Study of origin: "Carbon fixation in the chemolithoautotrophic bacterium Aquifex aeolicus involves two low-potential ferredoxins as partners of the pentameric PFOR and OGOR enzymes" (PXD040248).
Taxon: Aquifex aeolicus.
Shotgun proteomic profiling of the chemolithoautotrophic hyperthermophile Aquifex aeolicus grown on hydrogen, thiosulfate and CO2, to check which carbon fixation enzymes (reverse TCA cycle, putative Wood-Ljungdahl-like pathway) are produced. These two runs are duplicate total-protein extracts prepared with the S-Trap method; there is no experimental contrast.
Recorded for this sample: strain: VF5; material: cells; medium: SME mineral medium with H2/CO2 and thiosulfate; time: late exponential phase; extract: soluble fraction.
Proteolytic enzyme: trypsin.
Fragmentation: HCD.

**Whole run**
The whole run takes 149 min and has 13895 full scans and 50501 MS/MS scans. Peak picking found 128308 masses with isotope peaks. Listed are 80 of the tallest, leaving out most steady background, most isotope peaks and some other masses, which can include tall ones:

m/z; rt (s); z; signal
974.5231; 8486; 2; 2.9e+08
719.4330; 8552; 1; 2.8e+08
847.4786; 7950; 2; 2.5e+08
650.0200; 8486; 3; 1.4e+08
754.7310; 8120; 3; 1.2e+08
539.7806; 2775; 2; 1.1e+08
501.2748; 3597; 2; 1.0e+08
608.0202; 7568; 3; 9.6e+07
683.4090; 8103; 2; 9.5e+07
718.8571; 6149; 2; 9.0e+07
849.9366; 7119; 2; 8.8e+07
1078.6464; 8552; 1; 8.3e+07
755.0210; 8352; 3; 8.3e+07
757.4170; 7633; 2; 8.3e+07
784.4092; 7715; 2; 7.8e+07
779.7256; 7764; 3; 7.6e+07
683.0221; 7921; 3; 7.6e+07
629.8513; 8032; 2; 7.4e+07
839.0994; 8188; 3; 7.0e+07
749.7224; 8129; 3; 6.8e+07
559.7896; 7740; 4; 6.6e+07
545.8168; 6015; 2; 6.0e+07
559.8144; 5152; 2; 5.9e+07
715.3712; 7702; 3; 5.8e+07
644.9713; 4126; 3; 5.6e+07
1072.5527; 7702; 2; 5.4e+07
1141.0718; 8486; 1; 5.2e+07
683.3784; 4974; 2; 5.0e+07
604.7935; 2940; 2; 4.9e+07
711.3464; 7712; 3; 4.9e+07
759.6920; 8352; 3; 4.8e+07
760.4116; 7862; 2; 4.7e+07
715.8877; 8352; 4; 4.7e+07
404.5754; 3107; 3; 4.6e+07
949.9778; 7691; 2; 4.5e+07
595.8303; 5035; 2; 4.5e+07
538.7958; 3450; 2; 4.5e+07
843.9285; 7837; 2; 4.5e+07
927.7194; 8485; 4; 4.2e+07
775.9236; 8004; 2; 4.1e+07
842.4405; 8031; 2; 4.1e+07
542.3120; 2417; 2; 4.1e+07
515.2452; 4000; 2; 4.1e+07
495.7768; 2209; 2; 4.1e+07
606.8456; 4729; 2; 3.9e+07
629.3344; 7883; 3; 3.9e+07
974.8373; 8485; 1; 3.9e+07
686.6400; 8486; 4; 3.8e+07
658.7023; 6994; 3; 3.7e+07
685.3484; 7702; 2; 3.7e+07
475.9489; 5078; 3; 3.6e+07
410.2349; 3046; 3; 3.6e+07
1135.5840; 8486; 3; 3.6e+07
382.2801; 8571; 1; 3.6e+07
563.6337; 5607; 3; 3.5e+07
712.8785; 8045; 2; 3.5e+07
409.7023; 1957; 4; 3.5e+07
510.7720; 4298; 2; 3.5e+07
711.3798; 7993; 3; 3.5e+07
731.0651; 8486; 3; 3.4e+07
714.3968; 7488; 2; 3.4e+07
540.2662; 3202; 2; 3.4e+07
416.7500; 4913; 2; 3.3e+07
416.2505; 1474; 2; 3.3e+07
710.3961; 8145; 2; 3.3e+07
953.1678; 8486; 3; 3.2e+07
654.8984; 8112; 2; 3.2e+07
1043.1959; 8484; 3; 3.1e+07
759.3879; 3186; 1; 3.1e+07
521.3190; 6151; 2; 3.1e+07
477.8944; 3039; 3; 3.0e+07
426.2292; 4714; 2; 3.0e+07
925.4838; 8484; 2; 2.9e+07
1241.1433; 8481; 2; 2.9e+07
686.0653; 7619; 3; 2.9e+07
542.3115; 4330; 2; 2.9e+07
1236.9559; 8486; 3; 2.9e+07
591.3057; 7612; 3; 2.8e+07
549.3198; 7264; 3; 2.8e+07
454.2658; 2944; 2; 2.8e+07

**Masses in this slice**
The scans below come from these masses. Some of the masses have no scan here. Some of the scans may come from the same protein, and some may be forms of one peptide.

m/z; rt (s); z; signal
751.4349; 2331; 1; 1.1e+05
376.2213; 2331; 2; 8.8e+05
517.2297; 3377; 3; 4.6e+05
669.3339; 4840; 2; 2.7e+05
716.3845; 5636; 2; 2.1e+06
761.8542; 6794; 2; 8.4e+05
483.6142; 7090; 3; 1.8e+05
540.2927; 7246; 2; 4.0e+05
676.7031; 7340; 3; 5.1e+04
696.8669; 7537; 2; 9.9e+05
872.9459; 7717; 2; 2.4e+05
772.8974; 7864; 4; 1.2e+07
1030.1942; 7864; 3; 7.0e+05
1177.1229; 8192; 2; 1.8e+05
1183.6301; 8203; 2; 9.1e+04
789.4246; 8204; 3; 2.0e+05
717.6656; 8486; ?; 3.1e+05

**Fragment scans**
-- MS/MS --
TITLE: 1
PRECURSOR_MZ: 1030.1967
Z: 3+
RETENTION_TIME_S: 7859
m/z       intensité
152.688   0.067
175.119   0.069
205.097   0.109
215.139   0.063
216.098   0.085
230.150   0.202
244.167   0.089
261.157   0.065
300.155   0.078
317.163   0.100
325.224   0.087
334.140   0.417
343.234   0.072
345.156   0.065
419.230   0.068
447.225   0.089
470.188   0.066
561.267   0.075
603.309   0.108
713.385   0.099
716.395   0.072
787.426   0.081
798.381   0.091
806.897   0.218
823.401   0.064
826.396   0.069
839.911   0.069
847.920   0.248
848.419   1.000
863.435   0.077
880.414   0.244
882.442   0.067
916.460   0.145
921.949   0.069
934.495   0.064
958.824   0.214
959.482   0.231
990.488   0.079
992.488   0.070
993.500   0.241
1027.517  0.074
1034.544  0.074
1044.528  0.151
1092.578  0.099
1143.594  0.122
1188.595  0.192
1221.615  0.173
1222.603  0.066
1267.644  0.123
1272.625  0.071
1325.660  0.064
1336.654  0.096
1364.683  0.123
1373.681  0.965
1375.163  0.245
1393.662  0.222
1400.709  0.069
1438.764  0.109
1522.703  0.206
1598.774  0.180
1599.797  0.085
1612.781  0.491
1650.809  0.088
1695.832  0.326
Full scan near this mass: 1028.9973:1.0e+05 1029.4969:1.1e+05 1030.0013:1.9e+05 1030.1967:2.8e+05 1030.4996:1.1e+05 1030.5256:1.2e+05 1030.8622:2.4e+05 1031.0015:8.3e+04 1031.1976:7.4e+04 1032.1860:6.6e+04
Match: LTKPDGTPISVSELKEGDEVLGYVEEAGR, probability 99%
From: 3-dehydroquinate synthase homolog (aq_1922, O67751)
Peak identities: 175.12 = y1 | 215.14 = b2 | 325.22 = b3-H2O | 343.23 = b3 | 561.27 = y5 | 713.39 = b7 | 823.40 = y7 | 880.41 = y8 | 882.44 = y16++ | 934.50 = b18++ | 958.82 = y27+++ | 990.49 = y18++ | 993.50 = y9 | 1092.58 = y10 | 1188.60 = y22++ | 1221.62 = y11 | 1267.64 = y24++ | 1336.65 = y12 | 1364.68 = y26-H2O++ | 1373.68 = y26++ | 1393.66 = y13 | 1438.76 = b14 | 1522.70 = y14 | 1650.81 = y15

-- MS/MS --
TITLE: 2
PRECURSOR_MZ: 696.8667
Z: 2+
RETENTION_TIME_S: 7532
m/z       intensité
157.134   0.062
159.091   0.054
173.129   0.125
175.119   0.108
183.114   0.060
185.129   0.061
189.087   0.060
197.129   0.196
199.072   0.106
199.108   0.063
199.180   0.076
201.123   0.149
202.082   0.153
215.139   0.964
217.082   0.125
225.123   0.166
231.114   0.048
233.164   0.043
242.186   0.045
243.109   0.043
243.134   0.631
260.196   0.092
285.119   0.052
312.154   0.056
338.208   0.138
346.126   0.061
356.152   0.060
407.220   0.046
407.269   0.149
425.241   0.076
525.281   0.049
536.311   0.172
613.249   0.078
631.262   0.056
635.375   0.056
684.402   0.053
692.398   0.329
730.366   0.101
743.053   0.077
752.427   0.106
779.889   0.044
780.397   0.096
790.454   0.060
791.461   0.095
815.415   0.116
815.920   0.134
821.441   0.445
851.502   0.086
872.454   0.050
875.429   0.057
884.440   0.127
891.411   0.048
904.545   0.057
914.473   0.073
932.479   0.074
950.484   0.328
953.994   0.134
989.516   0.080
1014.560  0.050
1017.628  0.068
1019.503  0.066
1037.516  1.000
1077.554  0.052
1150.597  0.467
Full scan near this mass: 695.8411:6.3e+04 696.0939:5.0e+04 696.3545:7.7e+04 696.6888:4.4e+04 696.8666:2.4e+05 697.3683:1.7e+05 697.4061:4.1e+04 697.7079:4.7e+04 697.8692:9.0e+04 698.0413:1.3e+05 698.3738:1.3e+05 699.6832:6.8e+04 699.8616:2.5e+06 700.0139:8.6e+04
Match: ELLSEEGVEFLK, probability 99%
From: Hydroxymethylpyrimidine/phosphomethylpyrimidine kinase (thiD, O67772)
Peak identities: 173.13 = int LS-CO | 183.11 = int LS-H2O | 189.09 = int SE-CO | 199.07 = int SE-H2O | 201.12 = int LS | 215.14 = a2 | 217.08 = int SE | 225.12 = b2-H2O | 242.19 = y2-H2O | 243.13 = b2 | 260.20 = y2 | 338.21 = b3-H2O | 346.13 = int SEE | 407.27 = y3 | 425.24 = b4-H2O | 536.31 = y4 | 635.38 = y5 | 692.40 = y6 | 821.44 = y7 | 932.48 = y8-H2O | 950.48 = y8 | 1019.50 = y9-H2O | 1037.52 = y9 | 1150.60 = y10
Likely also present: LASFRPQNYYVSTLYLR (3+, m/z 697.70): 175.12 = y1 | 185.13 = b2 | 752.43 = y6 | 851.50 = y7 | 1014.56 = y8 | 1077.55 = b9

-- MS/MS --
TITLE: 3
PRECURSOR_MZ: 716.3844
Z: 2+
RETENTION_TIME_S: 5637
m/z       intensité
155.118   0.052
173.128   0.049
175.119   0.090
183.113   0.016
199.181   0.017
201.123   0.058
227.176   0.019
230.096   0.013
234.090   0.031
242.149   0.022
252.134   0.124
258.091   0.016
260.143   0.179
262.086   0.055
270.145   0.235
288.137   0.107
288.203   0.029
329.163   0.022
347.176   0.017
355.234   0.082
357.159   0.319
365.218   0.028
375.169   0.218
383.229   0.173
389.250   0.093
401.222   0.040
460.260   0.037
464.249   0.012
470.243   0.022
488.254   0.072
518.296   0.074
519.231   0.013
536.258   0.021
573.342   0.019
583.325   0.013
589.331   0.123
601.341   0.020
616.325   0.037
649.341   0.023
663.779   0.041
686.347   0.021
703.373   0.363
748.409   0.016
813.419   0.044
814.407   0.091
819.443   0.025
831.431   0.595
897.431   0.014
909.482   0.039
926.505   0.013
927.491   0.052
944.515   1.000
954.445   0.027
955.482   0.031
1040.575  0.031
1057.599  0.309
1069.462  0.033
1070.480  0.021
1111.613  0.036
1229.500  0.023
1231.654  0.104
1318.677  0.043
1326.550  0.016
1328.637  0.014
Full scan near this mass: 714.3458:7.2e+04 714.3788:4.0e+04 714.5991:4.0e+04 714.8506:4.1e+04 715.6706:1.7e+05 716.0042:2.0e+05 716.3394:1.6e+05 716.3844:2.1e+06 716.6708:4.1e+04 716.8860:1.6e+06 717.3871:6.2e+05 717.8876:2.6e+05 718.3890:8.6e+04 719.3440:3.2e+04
Match: LSC[+71.0371]ILQNAETIR, probability 90%
From: 3-dehydroquinate synthase homolog (aq_1922, O67751)
Peak identities: 173.13 = a2 | 175.12 = y1 | 183.11 = b2-H2O | 199.18 = int IL-CO | 201.12 = b2 | 227.18 = int IL | 234.09 = int SC[+71.0371]-CO | 242.15 = int LQ | 260.14 = int C[+71.0371]I-CO | 262.09 = int SC[+71.0371] | 288.14 = int C[+71.0371]I | 288.20 = y2 | 347.18 = a3 | 355.23 = int ILQ | 357.16 = b3-H2O | 375.17 = b3 | 389.25 = y3 | 401.22 = int C[+71.0371]IL | 460.26 = a4 | 464.25 = y8-NH3++ | 470.24 = b4-H2O | 488.25 = b4 | 518.30 = y4 | 573.34 = a5 | 583.33 = b5-H2O | 589.33 = y5 | 601.34 = b5 | 616.33 = y10++ | 686.35 = y6-NH3 | 703.37 = y6 | 813.42 = y7-H2O | 814.41 = y7-NH3 | 831.43 = y7 | 926.51 = y8-H2O | 927.49 = y8-NH3 | 944.52 = y8 | 1040.58 = y9-NH3 | 1057.60 = y9 | 1231.65 = y10 | 1318.68 = y11

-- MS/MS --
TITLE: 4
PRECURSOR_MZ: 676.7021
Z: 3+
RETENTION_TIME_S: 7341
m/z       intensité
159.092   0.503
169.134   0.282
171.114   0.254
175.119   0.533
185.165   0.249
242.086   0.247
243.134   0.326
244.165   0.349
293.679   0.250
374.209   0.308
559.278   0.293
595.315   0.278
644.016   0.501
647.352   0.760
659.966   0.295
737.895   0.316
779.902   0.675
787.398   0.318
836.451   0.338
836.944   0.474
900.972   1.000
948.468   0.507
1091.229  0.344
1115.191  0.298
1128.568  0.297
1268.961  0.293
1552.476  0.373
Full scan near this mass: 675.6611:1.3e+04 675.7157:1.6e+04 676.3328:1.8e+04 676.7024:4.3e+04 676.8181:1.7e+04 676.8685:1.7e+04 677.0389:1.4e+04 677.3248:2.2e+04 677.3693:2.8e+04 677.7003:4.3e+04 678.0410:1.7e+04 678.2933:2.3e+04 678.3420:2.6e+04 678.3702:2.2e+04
Match: unidentified

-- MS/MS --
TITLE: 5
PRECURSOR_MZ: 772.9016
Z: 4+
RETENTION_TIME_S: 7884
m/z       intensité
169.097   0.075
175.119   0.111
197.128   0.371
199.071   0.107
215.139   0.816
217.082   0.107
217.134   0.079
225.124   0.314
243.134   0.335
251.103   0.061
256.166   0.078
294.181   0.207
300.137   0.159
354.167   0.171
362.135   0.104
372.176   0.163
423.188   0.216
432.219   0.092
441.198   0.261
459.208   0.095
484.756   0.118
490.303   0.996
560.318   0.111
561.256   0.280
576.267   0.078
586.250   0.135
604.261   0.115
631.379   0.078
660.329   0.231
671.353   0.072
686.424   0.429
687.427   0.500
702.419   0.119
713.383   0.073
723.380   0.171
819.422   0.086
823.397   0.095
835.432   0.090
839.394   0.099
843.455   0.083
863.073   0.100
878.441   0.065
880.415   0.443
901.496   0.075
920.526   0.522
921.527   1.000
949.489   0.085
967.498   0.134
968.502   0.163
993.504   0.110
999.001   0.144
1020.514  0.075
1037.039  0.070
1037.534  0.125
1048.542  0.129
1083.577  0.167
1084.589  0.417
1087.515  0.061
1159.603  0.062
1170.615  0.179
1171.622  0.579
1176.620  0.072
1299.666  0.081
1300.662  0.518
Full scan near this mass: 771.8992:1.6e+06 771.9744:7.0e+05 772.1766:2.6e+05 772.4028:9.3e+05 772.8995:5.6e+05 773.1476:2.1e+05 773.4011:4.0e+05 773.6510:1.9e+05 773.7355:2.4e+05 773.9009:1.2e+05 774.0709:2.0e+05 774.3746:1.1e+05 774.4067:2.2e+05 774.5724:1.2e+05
Same neutral mass as scan 1, in a different charge state and at about the same time. Shared peaks include scan 1's b2, b7, y1, y5, y7, y8 and y9.
Match: LTKPDGTPISVSELKEGDEVLGYVEEAGR, probability 90%
From: 3-dehydroquinate synthase homolog (aq_1922, O67751)
Peak identities: 175.12 = y1 | 197.13 = b2-H2O | 215.14 = b2 | 432.22 = y4 | 561.26 = y5 | 660.33 = y6 | 713.38 = b7 | 823.40 = y7 | 843.46 = b24+++ | 880.42 = y8 | 993.50 = y9 | 999.00 = b19++ | 1048.54 = b20++

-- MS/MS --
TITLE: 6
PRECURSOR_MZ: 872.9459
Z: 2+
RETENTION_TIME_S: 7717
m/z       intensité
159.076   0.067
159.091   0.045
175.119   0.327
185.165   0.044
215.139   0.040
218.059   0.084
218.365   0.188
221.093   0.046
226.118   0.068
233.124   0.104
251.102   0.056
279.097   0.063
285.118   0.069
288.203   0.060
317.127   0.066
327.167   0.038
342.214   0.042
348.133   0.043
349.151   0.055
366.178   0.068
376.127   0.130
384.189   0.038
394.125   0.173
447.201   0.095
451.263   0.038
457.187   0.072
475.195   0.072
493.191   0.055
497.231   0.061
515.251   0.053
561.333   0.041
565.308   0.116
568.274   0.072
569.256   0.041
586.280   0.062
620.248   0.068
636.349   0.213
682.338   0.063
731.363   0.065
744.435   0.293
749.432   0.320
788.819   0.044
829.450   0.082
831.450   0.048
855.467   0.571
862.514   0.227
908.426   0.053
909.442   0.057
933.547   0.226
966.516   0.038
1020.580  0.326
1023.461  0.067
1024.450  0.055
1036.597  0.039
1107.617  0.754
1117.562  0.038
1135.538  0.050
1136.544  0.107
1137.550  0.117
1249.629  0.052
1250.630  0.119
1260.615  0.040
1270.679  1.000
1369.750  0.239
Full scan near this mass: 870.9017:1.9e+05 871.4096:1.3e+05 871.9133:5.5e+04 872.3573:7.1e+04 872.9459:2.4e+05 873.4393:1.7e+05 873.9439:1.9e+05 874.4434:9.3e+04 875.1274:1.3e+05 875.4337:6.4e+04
Match: GTGC[+57.0215]VYSSAILANYLR, probability 90%
From: Hydroxymethylpyrimidine/phosphomethylpyrimidine kinase (thiD, O67772)
Peak identities: 159.08 = b2 | 175.12 = y1 | 218.06 = int GC[+57.0215] | 251.10 = int YS | 288.20 = y2 | 317.13 = int GC[+57.0215]V | 348.13 = a4 | 349.15 = int ANY | 376.13 = b4 | 447.20 = a5 | 451.26 = y3 | 457.19 = b5-H2O | 475.20 = b5 | 565.31 = y4 | 620.25 = b6-H2O | 636.35 = y5 | 749.43 = y6 | 862.51 = y7 | 933.55 = y8 | 1020.58 = y9 | 1107.62 = y10 | 1270.68 = y11 | 1369.75 = y12

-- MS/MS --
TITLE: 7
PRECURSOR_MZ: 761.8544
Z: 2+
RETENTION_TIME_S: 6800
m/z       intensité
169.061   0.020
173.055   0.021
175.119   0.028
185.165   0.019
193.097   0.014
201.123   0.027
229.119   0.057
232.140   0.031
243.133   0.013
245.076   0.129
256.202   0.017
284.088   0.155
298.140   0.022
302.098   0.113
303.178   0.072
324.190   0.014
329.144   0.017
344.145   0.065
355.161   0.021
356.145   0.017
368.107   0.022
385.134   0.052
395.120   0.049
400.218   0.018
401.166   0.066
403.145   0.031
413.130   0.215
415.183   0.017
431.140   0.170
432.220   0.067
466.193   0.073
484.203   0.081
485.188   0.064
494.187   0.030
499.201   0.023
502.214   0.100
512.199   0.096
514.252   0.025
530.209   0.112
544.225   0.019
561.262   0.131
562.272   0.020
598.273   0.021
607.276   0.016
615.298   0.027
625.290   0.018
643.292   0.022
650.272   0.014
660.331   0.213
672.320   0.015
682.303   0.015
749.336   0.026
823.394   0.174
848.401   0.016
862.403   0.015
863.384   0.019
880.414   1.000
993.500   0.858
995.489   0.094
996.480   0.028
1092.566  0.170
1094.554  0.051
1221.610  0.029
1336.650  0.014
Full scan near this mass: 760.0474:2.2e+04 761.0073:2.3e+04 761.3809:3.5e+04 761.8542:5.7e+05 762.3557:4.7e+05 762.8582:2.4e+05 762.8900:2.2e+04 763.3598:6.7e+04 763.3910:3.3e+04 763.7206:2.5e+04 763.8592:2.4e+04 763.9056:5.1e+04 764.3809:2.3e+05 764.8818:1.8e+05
Relative to scan 1, the neutral mass is about 1565.87 Da lighter. Shared peaks include scan 1's y1, y5, y7, y8, y9, y10 and y11.
Match: EGDEVLGYVEEAGR, probability 99%
From: 3-dehydroquinate synthase homolog (aq_1922, O67751)
Peak identities: 169.06 = b2-H2O | 173.06 = int GD | 175.12 = y1 | 201.12 = int EV-CO | 229.12 = int EV | 232.14 = y2 | 245.08 = int DE | 284.09 = b3-H2O | 302.10 = b3 | 303.18 = y3 | 344.15 = int DEV | 401.17 = int GDEV | 403.15 = a4 | 413.13 = b4-H2O | 431.14 = b4 | 432.22 = y4 | 502.21 = a5 | 512.20 = b5-H2O | 530.21 = b5 | 561.26 = y5 | 615.30 = a6 | 643.29 = b6 | 660.33 = y6 | 682.30 = b7-H2O | 823.39 = y7 | 862.40 = y8-H2O | 863.38 = b8 | 880.41 = y8 | 993.50 = y9 | 1092.57 = y10 | 1221.61 = y11

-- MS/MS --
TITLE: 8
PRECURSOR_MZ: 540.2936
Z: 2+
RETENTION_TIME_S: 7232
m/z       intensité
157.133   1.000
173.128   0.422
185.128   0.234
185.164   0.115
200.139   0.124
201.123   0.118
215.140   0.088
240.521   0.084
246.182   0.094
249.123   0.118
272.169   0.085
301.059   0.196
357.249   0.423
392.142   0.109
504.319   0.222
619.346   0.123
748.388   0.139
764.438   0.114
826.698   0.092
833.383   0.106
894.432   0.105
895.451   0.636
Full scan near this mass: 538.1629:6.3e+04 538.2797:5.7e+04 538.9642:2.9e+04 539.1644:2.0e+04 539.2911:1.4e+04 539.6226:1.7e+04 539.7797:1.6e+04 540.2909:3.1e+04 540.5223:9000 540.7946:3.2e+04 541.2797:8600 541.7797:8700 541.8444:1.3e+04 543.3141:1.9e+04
Match: AIFEDFPIK, probability 99%
From: Hydroxymethylpyrimidine/phosphomethylpyrimidine kinase (thiD, O67772)
Peak identities: 157.13 = a2 | 185.13 = b2 | 357.25 = y3 | 392.14 = int FED | 504.32 = y4 | 619.35 = y5 | 748.39 = y6 | 895.45 = y7

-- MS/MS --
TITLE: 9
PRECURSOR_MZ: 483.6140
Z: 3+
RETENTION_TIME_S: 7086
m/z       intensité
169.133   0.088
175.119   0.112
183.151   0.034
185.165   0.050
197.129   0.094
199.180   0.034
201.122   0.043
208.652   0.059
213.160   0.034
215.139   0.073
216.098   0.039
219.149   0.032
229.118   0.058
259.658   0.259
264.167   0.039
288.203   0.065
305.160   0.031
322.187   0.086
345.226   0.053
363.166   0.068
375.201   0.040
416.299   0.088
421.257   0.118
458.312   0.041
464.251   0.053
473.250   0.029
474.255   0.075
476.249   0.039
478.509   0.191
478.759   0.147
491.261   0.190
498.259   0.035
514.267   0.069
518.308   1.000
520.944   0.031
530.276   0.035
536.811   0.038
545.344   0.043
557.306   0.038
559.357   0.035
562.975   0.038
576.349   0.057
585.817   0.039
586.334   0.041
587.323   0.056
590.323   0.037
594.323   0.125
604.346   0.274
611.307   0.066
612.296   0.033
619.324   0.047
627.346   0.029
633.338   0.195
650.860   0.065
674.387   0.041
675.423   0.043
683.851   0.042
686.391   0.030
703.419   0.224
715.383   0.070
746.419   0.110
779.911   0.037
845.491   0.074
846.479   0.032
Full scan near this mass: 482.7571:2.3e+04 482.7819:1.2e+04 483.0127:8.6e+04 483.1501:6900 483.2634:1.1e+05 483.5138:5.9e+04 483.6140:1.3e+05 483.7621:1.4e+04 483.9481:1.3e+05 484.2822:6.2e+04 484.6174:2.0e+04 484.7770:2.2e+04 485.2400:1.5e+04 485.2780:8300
Match: KTNFIVLDPVFR, probability 99%
From: Hydroxymethylpyrimidine/phosphomethylpyrimidine kinase (thiD, O67772)
Peak identities: 169.13 = int PV-CO | 175.12 = y1 | 185.17 = int IV-CO | 197.13 = int PV | 201.12 = int LD-CO | 213.16 = int IV | 216.10 = int TN | 229.12 = int LD | 259.66 = y4++ | 305.16 = y2-NH3 | 322.19 = y2 | 363.17 = int TNF | 375.20 = int NFI | 421.26 = y3 | 473.25 = b4-H2O | 476.25 = int TNFI | 491.26 = b4 | 518.31 = y4 | 576.35 = a5 | 586.33 = b5-H2O | 587.32 = b5-NH3 | 604.35 = b5 | 633.34 = y5 | 675.42 = a6 | 686.39 = b6-NH3 | 703.42 = b6 | 746.42 = y6 | 845.49 = y7

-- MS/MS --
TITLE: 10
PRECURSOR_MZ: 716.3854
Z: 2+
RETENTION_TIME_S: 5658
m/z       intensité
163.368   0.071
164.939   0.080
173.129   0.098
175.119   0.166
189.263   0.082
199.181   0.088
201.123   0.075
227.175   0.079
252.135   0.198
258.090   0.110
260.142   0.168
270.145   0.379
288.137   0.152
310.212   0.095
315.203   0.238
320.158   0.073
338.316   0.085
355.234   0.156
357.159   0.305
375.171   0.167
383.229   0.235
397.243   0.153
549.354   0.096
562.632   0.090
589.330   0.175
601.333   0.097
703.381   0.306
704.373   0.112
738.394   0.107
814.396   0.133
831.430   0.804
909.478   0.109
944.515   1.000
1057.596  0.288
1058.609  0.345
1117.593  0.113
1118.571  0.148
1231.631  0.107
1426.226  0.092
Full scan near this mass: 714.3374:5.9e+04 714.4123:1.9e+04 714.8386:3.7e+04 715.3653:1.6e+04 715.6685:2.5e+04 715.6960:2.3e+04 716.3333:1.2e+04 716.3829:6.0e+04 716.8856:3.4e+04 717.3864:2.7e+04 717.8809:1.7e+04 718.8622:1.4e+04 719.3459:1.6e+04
Same precursor as scan 3 and at about the same time. The peaks in common include that scan's b5, y1, y5, y6, y7, y8, y9 and y10.
Match: LSC[+71.0371]ILQNAETIR, probability 90%
From: 3-dehydroquinate synthase homolog (aq_1922, O67751)
Peak identities: 173.13 = a2 | 175.12 = y1 | 199.18 = int IL-CO | 201.12 = b2 | 227.18 = int IL | 260.14 = int C[+71.0371]I-CO | 288.14 = int C[+71.0371]I | 355.23 = int ILQ | 357.16 = b3-H2O | 375.17 = b3 | 589.33 = y5 | 601.33 = b5 | 703.38 = y6 | 814.40 = y7-NH3 | 831.43 = y7 | 944.52 = y8 | 1057.60 = y9 | 1058.61 = y9 isotope | 1231.63 = y10

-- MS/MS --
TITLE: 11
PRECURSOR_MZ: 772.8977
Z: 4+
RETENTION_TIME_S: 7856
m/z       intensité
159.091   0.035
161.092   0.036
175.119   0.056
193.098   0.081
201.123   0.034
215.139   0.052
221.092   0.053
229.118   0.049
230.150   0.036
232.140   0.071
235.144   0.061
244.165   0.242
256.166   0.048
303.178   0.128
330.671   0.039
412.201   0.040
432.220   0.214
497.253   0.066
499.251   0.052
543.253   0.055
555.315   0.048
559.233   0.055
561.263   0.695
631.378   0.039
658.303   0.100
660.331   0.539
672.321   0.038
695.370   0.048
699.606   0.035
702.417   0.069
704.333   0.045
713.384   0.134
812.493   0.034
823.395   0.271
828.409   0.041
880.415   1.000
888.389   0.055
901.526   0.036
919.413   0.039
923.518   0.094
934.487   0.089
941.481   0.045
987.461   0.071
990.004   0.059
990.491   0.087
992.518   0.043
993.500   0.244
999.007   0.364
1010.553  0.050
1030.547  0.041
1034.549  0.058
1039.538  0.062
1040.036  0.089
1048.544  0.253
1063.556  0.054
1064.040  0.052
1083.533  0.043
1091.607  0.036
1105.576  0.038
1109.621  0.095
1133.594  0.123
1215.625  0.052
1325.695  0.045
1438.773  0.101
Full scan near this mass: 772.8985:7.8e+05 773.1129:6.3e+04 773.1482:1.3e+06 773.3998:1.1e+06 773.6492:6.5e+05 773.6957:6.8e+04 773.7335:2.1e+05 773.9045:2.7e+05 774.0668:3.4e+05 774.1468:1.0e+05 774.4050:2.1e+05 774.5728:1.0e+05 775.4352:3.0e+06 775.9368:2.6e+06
The same neutral mass as scan 1, in a different charge state and at about the same time. Recurring here: that scan's b14, b18++, y1, y5, y7, y8, y9 and y18++.
Match: LTKPDGTPISVSELKEGDEVLGYVEEAGR, probability 99%
From: 3-dehydroquinate synthase homolog (aq_1922, O67751)
Peak identities: 175.12 = y1 | 193.10 = int GY-CO | 201.12 = int IS | 215.14 = b2 | 221.09 = int GY | 229.12 = int EV | 230.15 = int TK | 232.14 = y2 | 303.18 = y3 | 330.67 = y6++ | 412.20 = y7++ | 432.22 = y4 | 497.25 = y9++ | 543.25 = y5-H2O | 555.32 = b5 | 561.26 = y5 | 660.33 = y6 | 695.37 = b7-H2O | 713.38 = b7 | 823.40 = y7 | 880.42 = y8 | 923.52 = b9 | 934.49 = b18++ | 990.00 = b19-H2O++ | 990.49 = y18++ | 993.50 = y9 | 999.01 = b19++ | 1010.55 = b10 | 1039.54 = b20-H2O++ | 1040.04 = b20-H2O++ isotope | 1048.54 = b20++ | 1083.53 = y20++ | 1091.61 = b11-H2O | 1109.62 = b11 | 1133.59 = b22++ | 1325.70 = b13 | 1438.77 = b14
Likely also present: GVVIQGEVGGTYEEQAAETILR (3+, m/z 773.73): 256.17 = b3 | 631.38 = y5 | 702.42 = y6 | 1030.55 = y9

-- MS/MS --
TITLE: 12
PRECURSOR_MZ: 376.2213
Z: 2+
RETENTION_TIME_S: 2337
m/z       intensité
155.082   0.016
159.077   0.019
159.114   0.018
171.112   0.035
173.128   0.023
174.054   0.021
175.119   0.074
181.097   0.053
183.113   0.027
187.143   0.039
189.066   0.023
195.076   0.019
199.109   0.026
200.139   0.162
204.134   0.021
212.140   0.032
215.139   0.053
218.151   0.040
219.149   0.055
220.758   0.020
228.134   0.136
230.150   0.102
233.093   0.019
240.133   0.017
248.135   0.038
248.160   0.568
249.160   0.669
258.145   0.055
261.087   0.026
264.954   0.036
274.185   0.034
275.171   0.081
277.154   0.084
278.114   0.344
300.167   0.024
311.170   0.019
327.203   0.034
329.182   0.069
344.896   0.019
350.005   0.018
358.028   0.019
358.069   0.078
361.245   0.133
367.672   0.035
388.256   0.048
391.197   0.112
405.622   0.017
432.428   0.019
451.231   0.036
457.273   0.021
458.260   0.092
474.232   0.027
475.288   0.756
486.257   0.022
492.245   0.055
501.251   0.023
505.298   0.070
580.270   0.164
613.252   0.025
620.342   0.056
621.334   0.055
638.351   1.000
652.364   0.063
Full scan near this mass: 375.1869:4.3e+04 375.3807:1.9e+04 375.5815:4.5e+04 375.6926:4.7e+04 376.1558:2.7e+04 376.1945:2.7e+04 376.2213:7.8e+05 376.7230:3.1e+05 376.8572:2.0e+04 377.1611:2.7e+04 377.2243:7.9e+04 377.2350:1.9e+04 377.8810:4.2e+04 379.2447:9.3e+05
Match: IYSLGAK, probability 99%
From: Hydroxymethylpyrimidine/phosphomethylpyrimidine kinase (thiD, O67772)
Peak identities: 171.11 = int LG | 200.14 = y2-H2O | 218.15 = y2 | 249.16 = a2 | 258.15 = y3-NH3 | 275.17 = y3 | 277.15 = b2 | 311.17 = y6-NH3++ | 329.18 = int SLGA | 388.26 = y4 | 457.27 = y5-H2O | 458.26 = y5-NH3 | 475.29 = y5 | 620.34 = y6-H2O | 638.35 = y6

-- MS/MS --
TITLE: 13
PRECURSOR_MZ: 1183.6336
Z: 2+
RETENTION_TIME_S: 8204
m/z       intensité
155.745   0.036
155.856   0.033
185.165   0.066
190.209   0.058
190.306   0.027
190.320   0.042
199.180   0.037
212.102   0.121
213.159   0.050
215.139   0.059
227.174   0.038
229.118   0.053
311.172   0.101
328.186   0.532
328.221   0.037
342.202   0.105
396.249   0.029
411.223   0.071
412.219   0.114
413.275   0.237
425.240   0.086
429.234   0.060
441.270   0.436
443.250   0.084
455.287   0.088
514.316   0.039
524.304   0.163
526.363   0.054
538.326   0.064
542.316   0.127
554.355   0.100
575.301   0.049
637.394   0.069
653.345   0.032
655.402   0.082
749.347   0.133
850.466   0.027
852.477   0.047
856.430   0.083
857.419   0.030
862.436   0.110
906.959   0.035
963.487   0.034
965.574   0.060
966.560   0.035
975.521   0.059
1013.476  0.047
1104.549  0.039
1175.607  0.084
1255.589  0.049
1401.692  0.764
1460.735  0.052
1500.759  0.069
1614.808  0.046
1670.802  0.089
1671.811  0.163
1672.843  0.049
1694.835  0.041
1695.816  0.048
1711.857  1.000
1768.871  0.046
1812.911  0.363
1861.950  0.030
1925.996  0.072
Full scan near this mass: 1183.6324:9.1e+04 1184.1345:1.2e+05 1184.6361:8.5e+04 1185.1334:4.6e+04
Match: IVDLITPNVPEAEILC[+71.0371]GEEIK, probability 90%
From: Hydroxymethylpyrimidine/phosphomethylpyrimidine kinase (thiD, O67772)
Peak identities: 185.17 = a2 | 199.18 = int LI-CO | 212.10 = int PN | 213.16 = b2 | 215.14 = int IT | 227.17 = int LI | 229.12 = int DL | 311.17 = int PNV | 328.19 = b3 | 328.22 = int LIT | 342.20 = int DLI | 412.22 = int TPNV | 413.28 = a4 | 441.27 = b4 | 443.25 = int DLIT | 526.36 = a5 | 554.36 = b5 | 575.30 = y5 | 637.39 = b6-H2O | 653.35 = int PEAEIL | 655.40 = b6 | 749.35 = y6 | 856.43 = y15++ | 862.44 = y7 | 906.96 = y16++ | 963.49 = y17++ | 965.57 = b9 | 975.52 = y8 | 1104.55 = y9 | 1175.61 = y10 | 1401.69 = y12 | 1500.76 = y13 | 1614.81 = y14 | 1694.84 = y15-NH3 | 1711.86 = y15 | 1812.91 = y16 | 1926.00 = y17

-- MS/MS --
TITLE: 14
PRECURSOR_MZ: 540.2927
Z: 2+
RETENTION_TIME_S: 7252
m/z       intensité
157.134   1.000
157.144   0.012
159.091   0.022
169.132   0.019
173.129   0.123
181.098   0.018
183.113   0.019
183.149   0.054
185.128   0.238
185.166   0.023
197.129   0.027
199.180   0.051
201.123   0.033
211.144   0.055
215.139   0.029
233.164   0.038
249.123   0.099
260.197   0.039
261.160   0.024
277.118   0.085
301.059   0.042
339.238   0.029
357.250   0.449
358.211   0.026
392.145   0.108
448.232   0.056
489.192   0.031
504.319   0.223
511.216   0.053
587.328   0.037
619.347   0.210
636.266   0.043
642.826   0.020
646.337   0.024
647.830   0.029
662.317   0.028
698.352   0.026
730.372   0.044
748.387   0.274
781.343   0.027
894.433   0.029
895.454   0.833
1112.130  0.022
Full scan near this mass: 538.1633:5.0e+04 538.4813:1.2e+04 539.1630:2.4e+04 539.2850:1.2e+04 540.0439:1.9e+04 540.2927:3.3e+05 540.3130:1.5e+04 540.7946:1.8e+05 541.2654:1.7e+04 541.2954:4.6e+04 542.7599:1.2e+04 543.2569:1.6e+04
The same precursor as scan 8 and at about the same time. The peaks in common include that scan's b2, y3, y4, y5, y6 and y7.
Match: AIFEDFPIK, probability 99%
From: Hydroxymethylpyrimidine/phosphomethylpyrimidine kinase (thiD, O67772)
Peak identities: 157.13 = a2 | 183.15 = int PI-CO | 185.13 = b2 | 211.14 = int PI | 233.16 = int IF-CO | 249.12 = int FE-CO | 260.20 = y2 | 261.16 = int IF | 277.12 = int FE | 339.24 = y3-H2O | 357.25 = y3 | 358.21 = int FPI | 392.15 = int FED | 448.23 = y7++ | 504.32 = y4 | 619.35 = y5 | 730.37 = y6-H2O | 748.39 = y6 | 895.45 = y7

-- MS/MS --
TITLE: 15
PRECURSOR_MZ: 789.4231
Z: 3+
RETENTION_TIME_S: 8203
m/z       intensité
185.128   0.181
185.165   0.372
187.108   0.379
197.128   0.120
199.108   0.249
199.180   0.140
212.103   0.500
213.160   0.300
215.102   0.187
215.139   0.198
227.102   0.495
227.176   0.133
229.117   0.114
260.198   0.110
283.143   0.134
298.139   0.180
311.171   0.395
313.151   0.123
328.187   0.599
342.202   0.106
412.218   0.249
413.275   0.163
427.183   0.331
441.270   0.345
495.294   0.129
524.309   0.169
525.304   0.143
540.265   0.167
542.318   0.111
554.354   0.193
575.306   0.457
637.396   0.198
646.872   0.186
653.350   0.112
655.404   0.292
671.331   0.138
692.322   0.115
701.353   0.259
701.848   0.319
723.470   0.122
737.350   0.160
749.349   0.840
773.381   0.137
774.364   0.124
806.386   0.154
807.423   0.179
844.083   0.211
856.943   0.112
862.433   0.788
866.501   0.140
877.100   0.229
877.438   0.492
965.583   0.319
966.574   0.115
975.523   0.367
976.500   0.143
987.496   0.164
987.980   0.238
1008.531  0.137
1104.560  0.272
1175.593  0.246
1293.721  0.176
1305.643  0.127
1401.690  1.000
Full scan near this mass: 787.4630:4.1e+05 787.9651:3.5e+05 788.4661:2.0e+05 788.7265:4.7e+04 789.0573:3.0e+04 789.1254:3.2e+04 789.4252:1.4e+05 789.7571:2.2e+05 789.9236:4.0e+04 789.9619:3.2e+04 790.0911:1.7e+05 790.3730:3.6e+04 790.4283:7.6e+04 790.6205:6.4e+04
The same neutral mass as scan 13, in a different charge state and at about the same time. The peaks in common include that scan's b6, y5, y6, y7, y8, y9, y10 and y12.
Match: IVDLITPNVPEAEILC[+71.0371]GEEIK, probability 90%
From: Hydroxymethylpyrimidine/phosphomethylpyrimidine kinase (thiD, O67772)
Peak identities: 185.17 = a2 | 187.11 = int VD-CO | 197.13 = int VP | 199.11 = int TP | 199.18 = int LI-CO | 212.10 = int PN | 213.16 = b2 | 215.10 = int VD | 215.14 = int IT | 227.10 = int PE | 227.18 = int LI | 229.12 = int DL | 260.20 = y2 | 298.14 = int PEA | 311.17 = int PNV | 313.15 = int TPN | 328.19 = b3 | 342.20 = int DLI | 412.22 = int TPNV | 413.28 = a4 | 427.18 = int PEAE | 441.27 = b4 | 540.27 = int PEAEI | 554.35 = b5 | 575.31 = y5 | 637.40 = b6-H2O | 653.35 = int PEAEIL | 655.40 = b6 | 701.35 = y12++ | 749.35 = y6 | 862.43 = y7 | 866.50 = b8 | 975.52 = y8 | 1104.56 = y9 | 1175.59 = y10 | 1401.69 = y12

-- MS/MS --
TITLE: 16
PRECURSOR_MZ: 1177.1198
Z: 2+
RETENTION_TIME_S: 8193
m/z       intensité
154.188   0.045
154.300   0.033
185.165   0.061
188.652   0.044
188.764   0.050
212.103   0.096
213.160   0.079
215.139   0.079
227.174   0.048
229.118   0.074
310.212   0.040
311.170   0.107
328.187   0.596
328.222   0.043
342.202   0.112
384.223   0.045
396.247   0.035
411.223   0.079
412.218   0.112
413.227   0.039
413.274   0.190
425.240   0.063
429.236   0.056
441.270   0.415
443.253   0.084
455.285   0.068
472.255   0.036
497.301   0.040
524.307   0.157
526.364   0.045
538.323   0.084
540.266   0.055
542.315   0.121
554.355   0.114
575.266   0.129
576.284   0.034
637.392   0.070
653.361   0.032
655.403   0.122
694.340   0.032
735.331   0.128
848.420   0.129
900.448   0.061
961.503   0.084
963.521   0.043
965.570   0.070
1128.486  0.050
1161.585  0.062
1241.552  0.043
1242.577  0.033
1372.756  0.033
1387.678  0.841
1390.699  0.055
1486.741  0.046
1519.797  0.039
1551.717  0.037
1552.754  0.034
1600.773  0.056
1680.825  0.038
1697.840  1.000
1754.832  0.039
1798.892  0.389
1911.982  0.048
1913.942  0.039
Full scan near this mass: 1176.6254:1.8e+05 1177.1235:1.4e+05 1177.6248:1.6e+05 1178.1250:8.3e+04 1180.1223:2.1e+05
Match: IVDLITPNVPEAEILC[+57.0215]GEEIK with an M+1 precursor, probability 99%
From: Hydroxymethylpyrimidine/phosphomethylpyrimidine kinase (thiD, O67772)
Peak identities: 185.17 = a2 | 212.10 = int PN | 213.16 = b2 | 215.14 = int IT | 227.17 = int LI | 229.12 = int DL | 310.21 = int LIT-H2O | 311.17 = int PNV | 328.19 = b3 | 328.22 = int LIT | 342.20 = int DLI | 412.22 = int TPNV | 413.27 = a4 | 441.27 = b4 | 443.25 = int DLIT | 526.36 = a5 | 540.27 = int PEAEI | 554.36 = b5 | 637.39 = b6-H2O | 655.40 = b6 | 694.34 = y12++ | 735.33 = y6 | 848.42 = y7 | 961.50 = y8 | 965.57 = b9 | 1161.59 = y10 | 1387.68 = y12 | 1486.74 = y13 | 1680.83 = y15-NH3 | 1697.84 = y15 | 1798.89 = y16 | 1911.98 = y17

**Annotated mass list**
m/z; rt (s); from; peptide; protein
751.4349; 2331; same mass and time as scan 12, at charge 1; IYSLGAK; thiD
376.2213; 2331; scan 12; IYSLGAK; thiD
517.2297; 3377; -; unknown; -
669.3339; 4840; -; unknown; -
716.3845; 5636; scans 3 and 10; LSC[+71.0371]ILQNAETIR; aq_1922
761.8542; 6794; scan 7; EGDEVLGYVEEAGR; aq_1922
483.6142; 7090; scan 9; KTNFIVLDPVFR; thiD
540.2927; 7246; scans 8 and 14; AIFEDFPIK; thiD
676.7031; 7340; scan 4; unknown; -
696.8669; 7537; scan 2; ELLSEEGVEFLK; thiD
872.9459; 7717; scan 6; GTGC[+57.0215]VYSSAILANYLR; thiD
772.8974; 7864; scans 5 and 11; LTKPDGTPISVSELKEGDEVLGYVEEAGR; aq_1922
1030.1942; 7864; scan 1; LTKPDGTPISVSELKEGDEVLGYVEEAGR; aq_1922
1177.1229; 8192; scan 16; IVDLITPNVPEAEILC[+57.0215]GEEIK with an M+1 precursor; thiD
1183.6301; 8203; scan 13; IVDLITPNVPEAEILC[+71.0371]GEEIK; thiD
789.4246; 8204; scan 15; IVDLITPNVPEAEILC[+71.0371]GEEIK; thiD
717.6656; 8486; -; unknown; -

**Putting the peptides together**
- Scans 1, 3, 5, 7, 10 and 11: 3 peptides of 3-dehydroquinate synthase homolog (aq_1922, O67751). These scans cover residues 278-318 of its 331 residues.
- Scans 2, 6, 8, 9, 12, 13, 14, 15 and 16: 6 peptides of Hydroxymethylpyrimidine/phosphomethylpyrimidine kinase (thiD, O67772). These scans cover residues 63-71, 95-106, 112-123, 129-149, 161-167 and 206-221 of its 255 residues.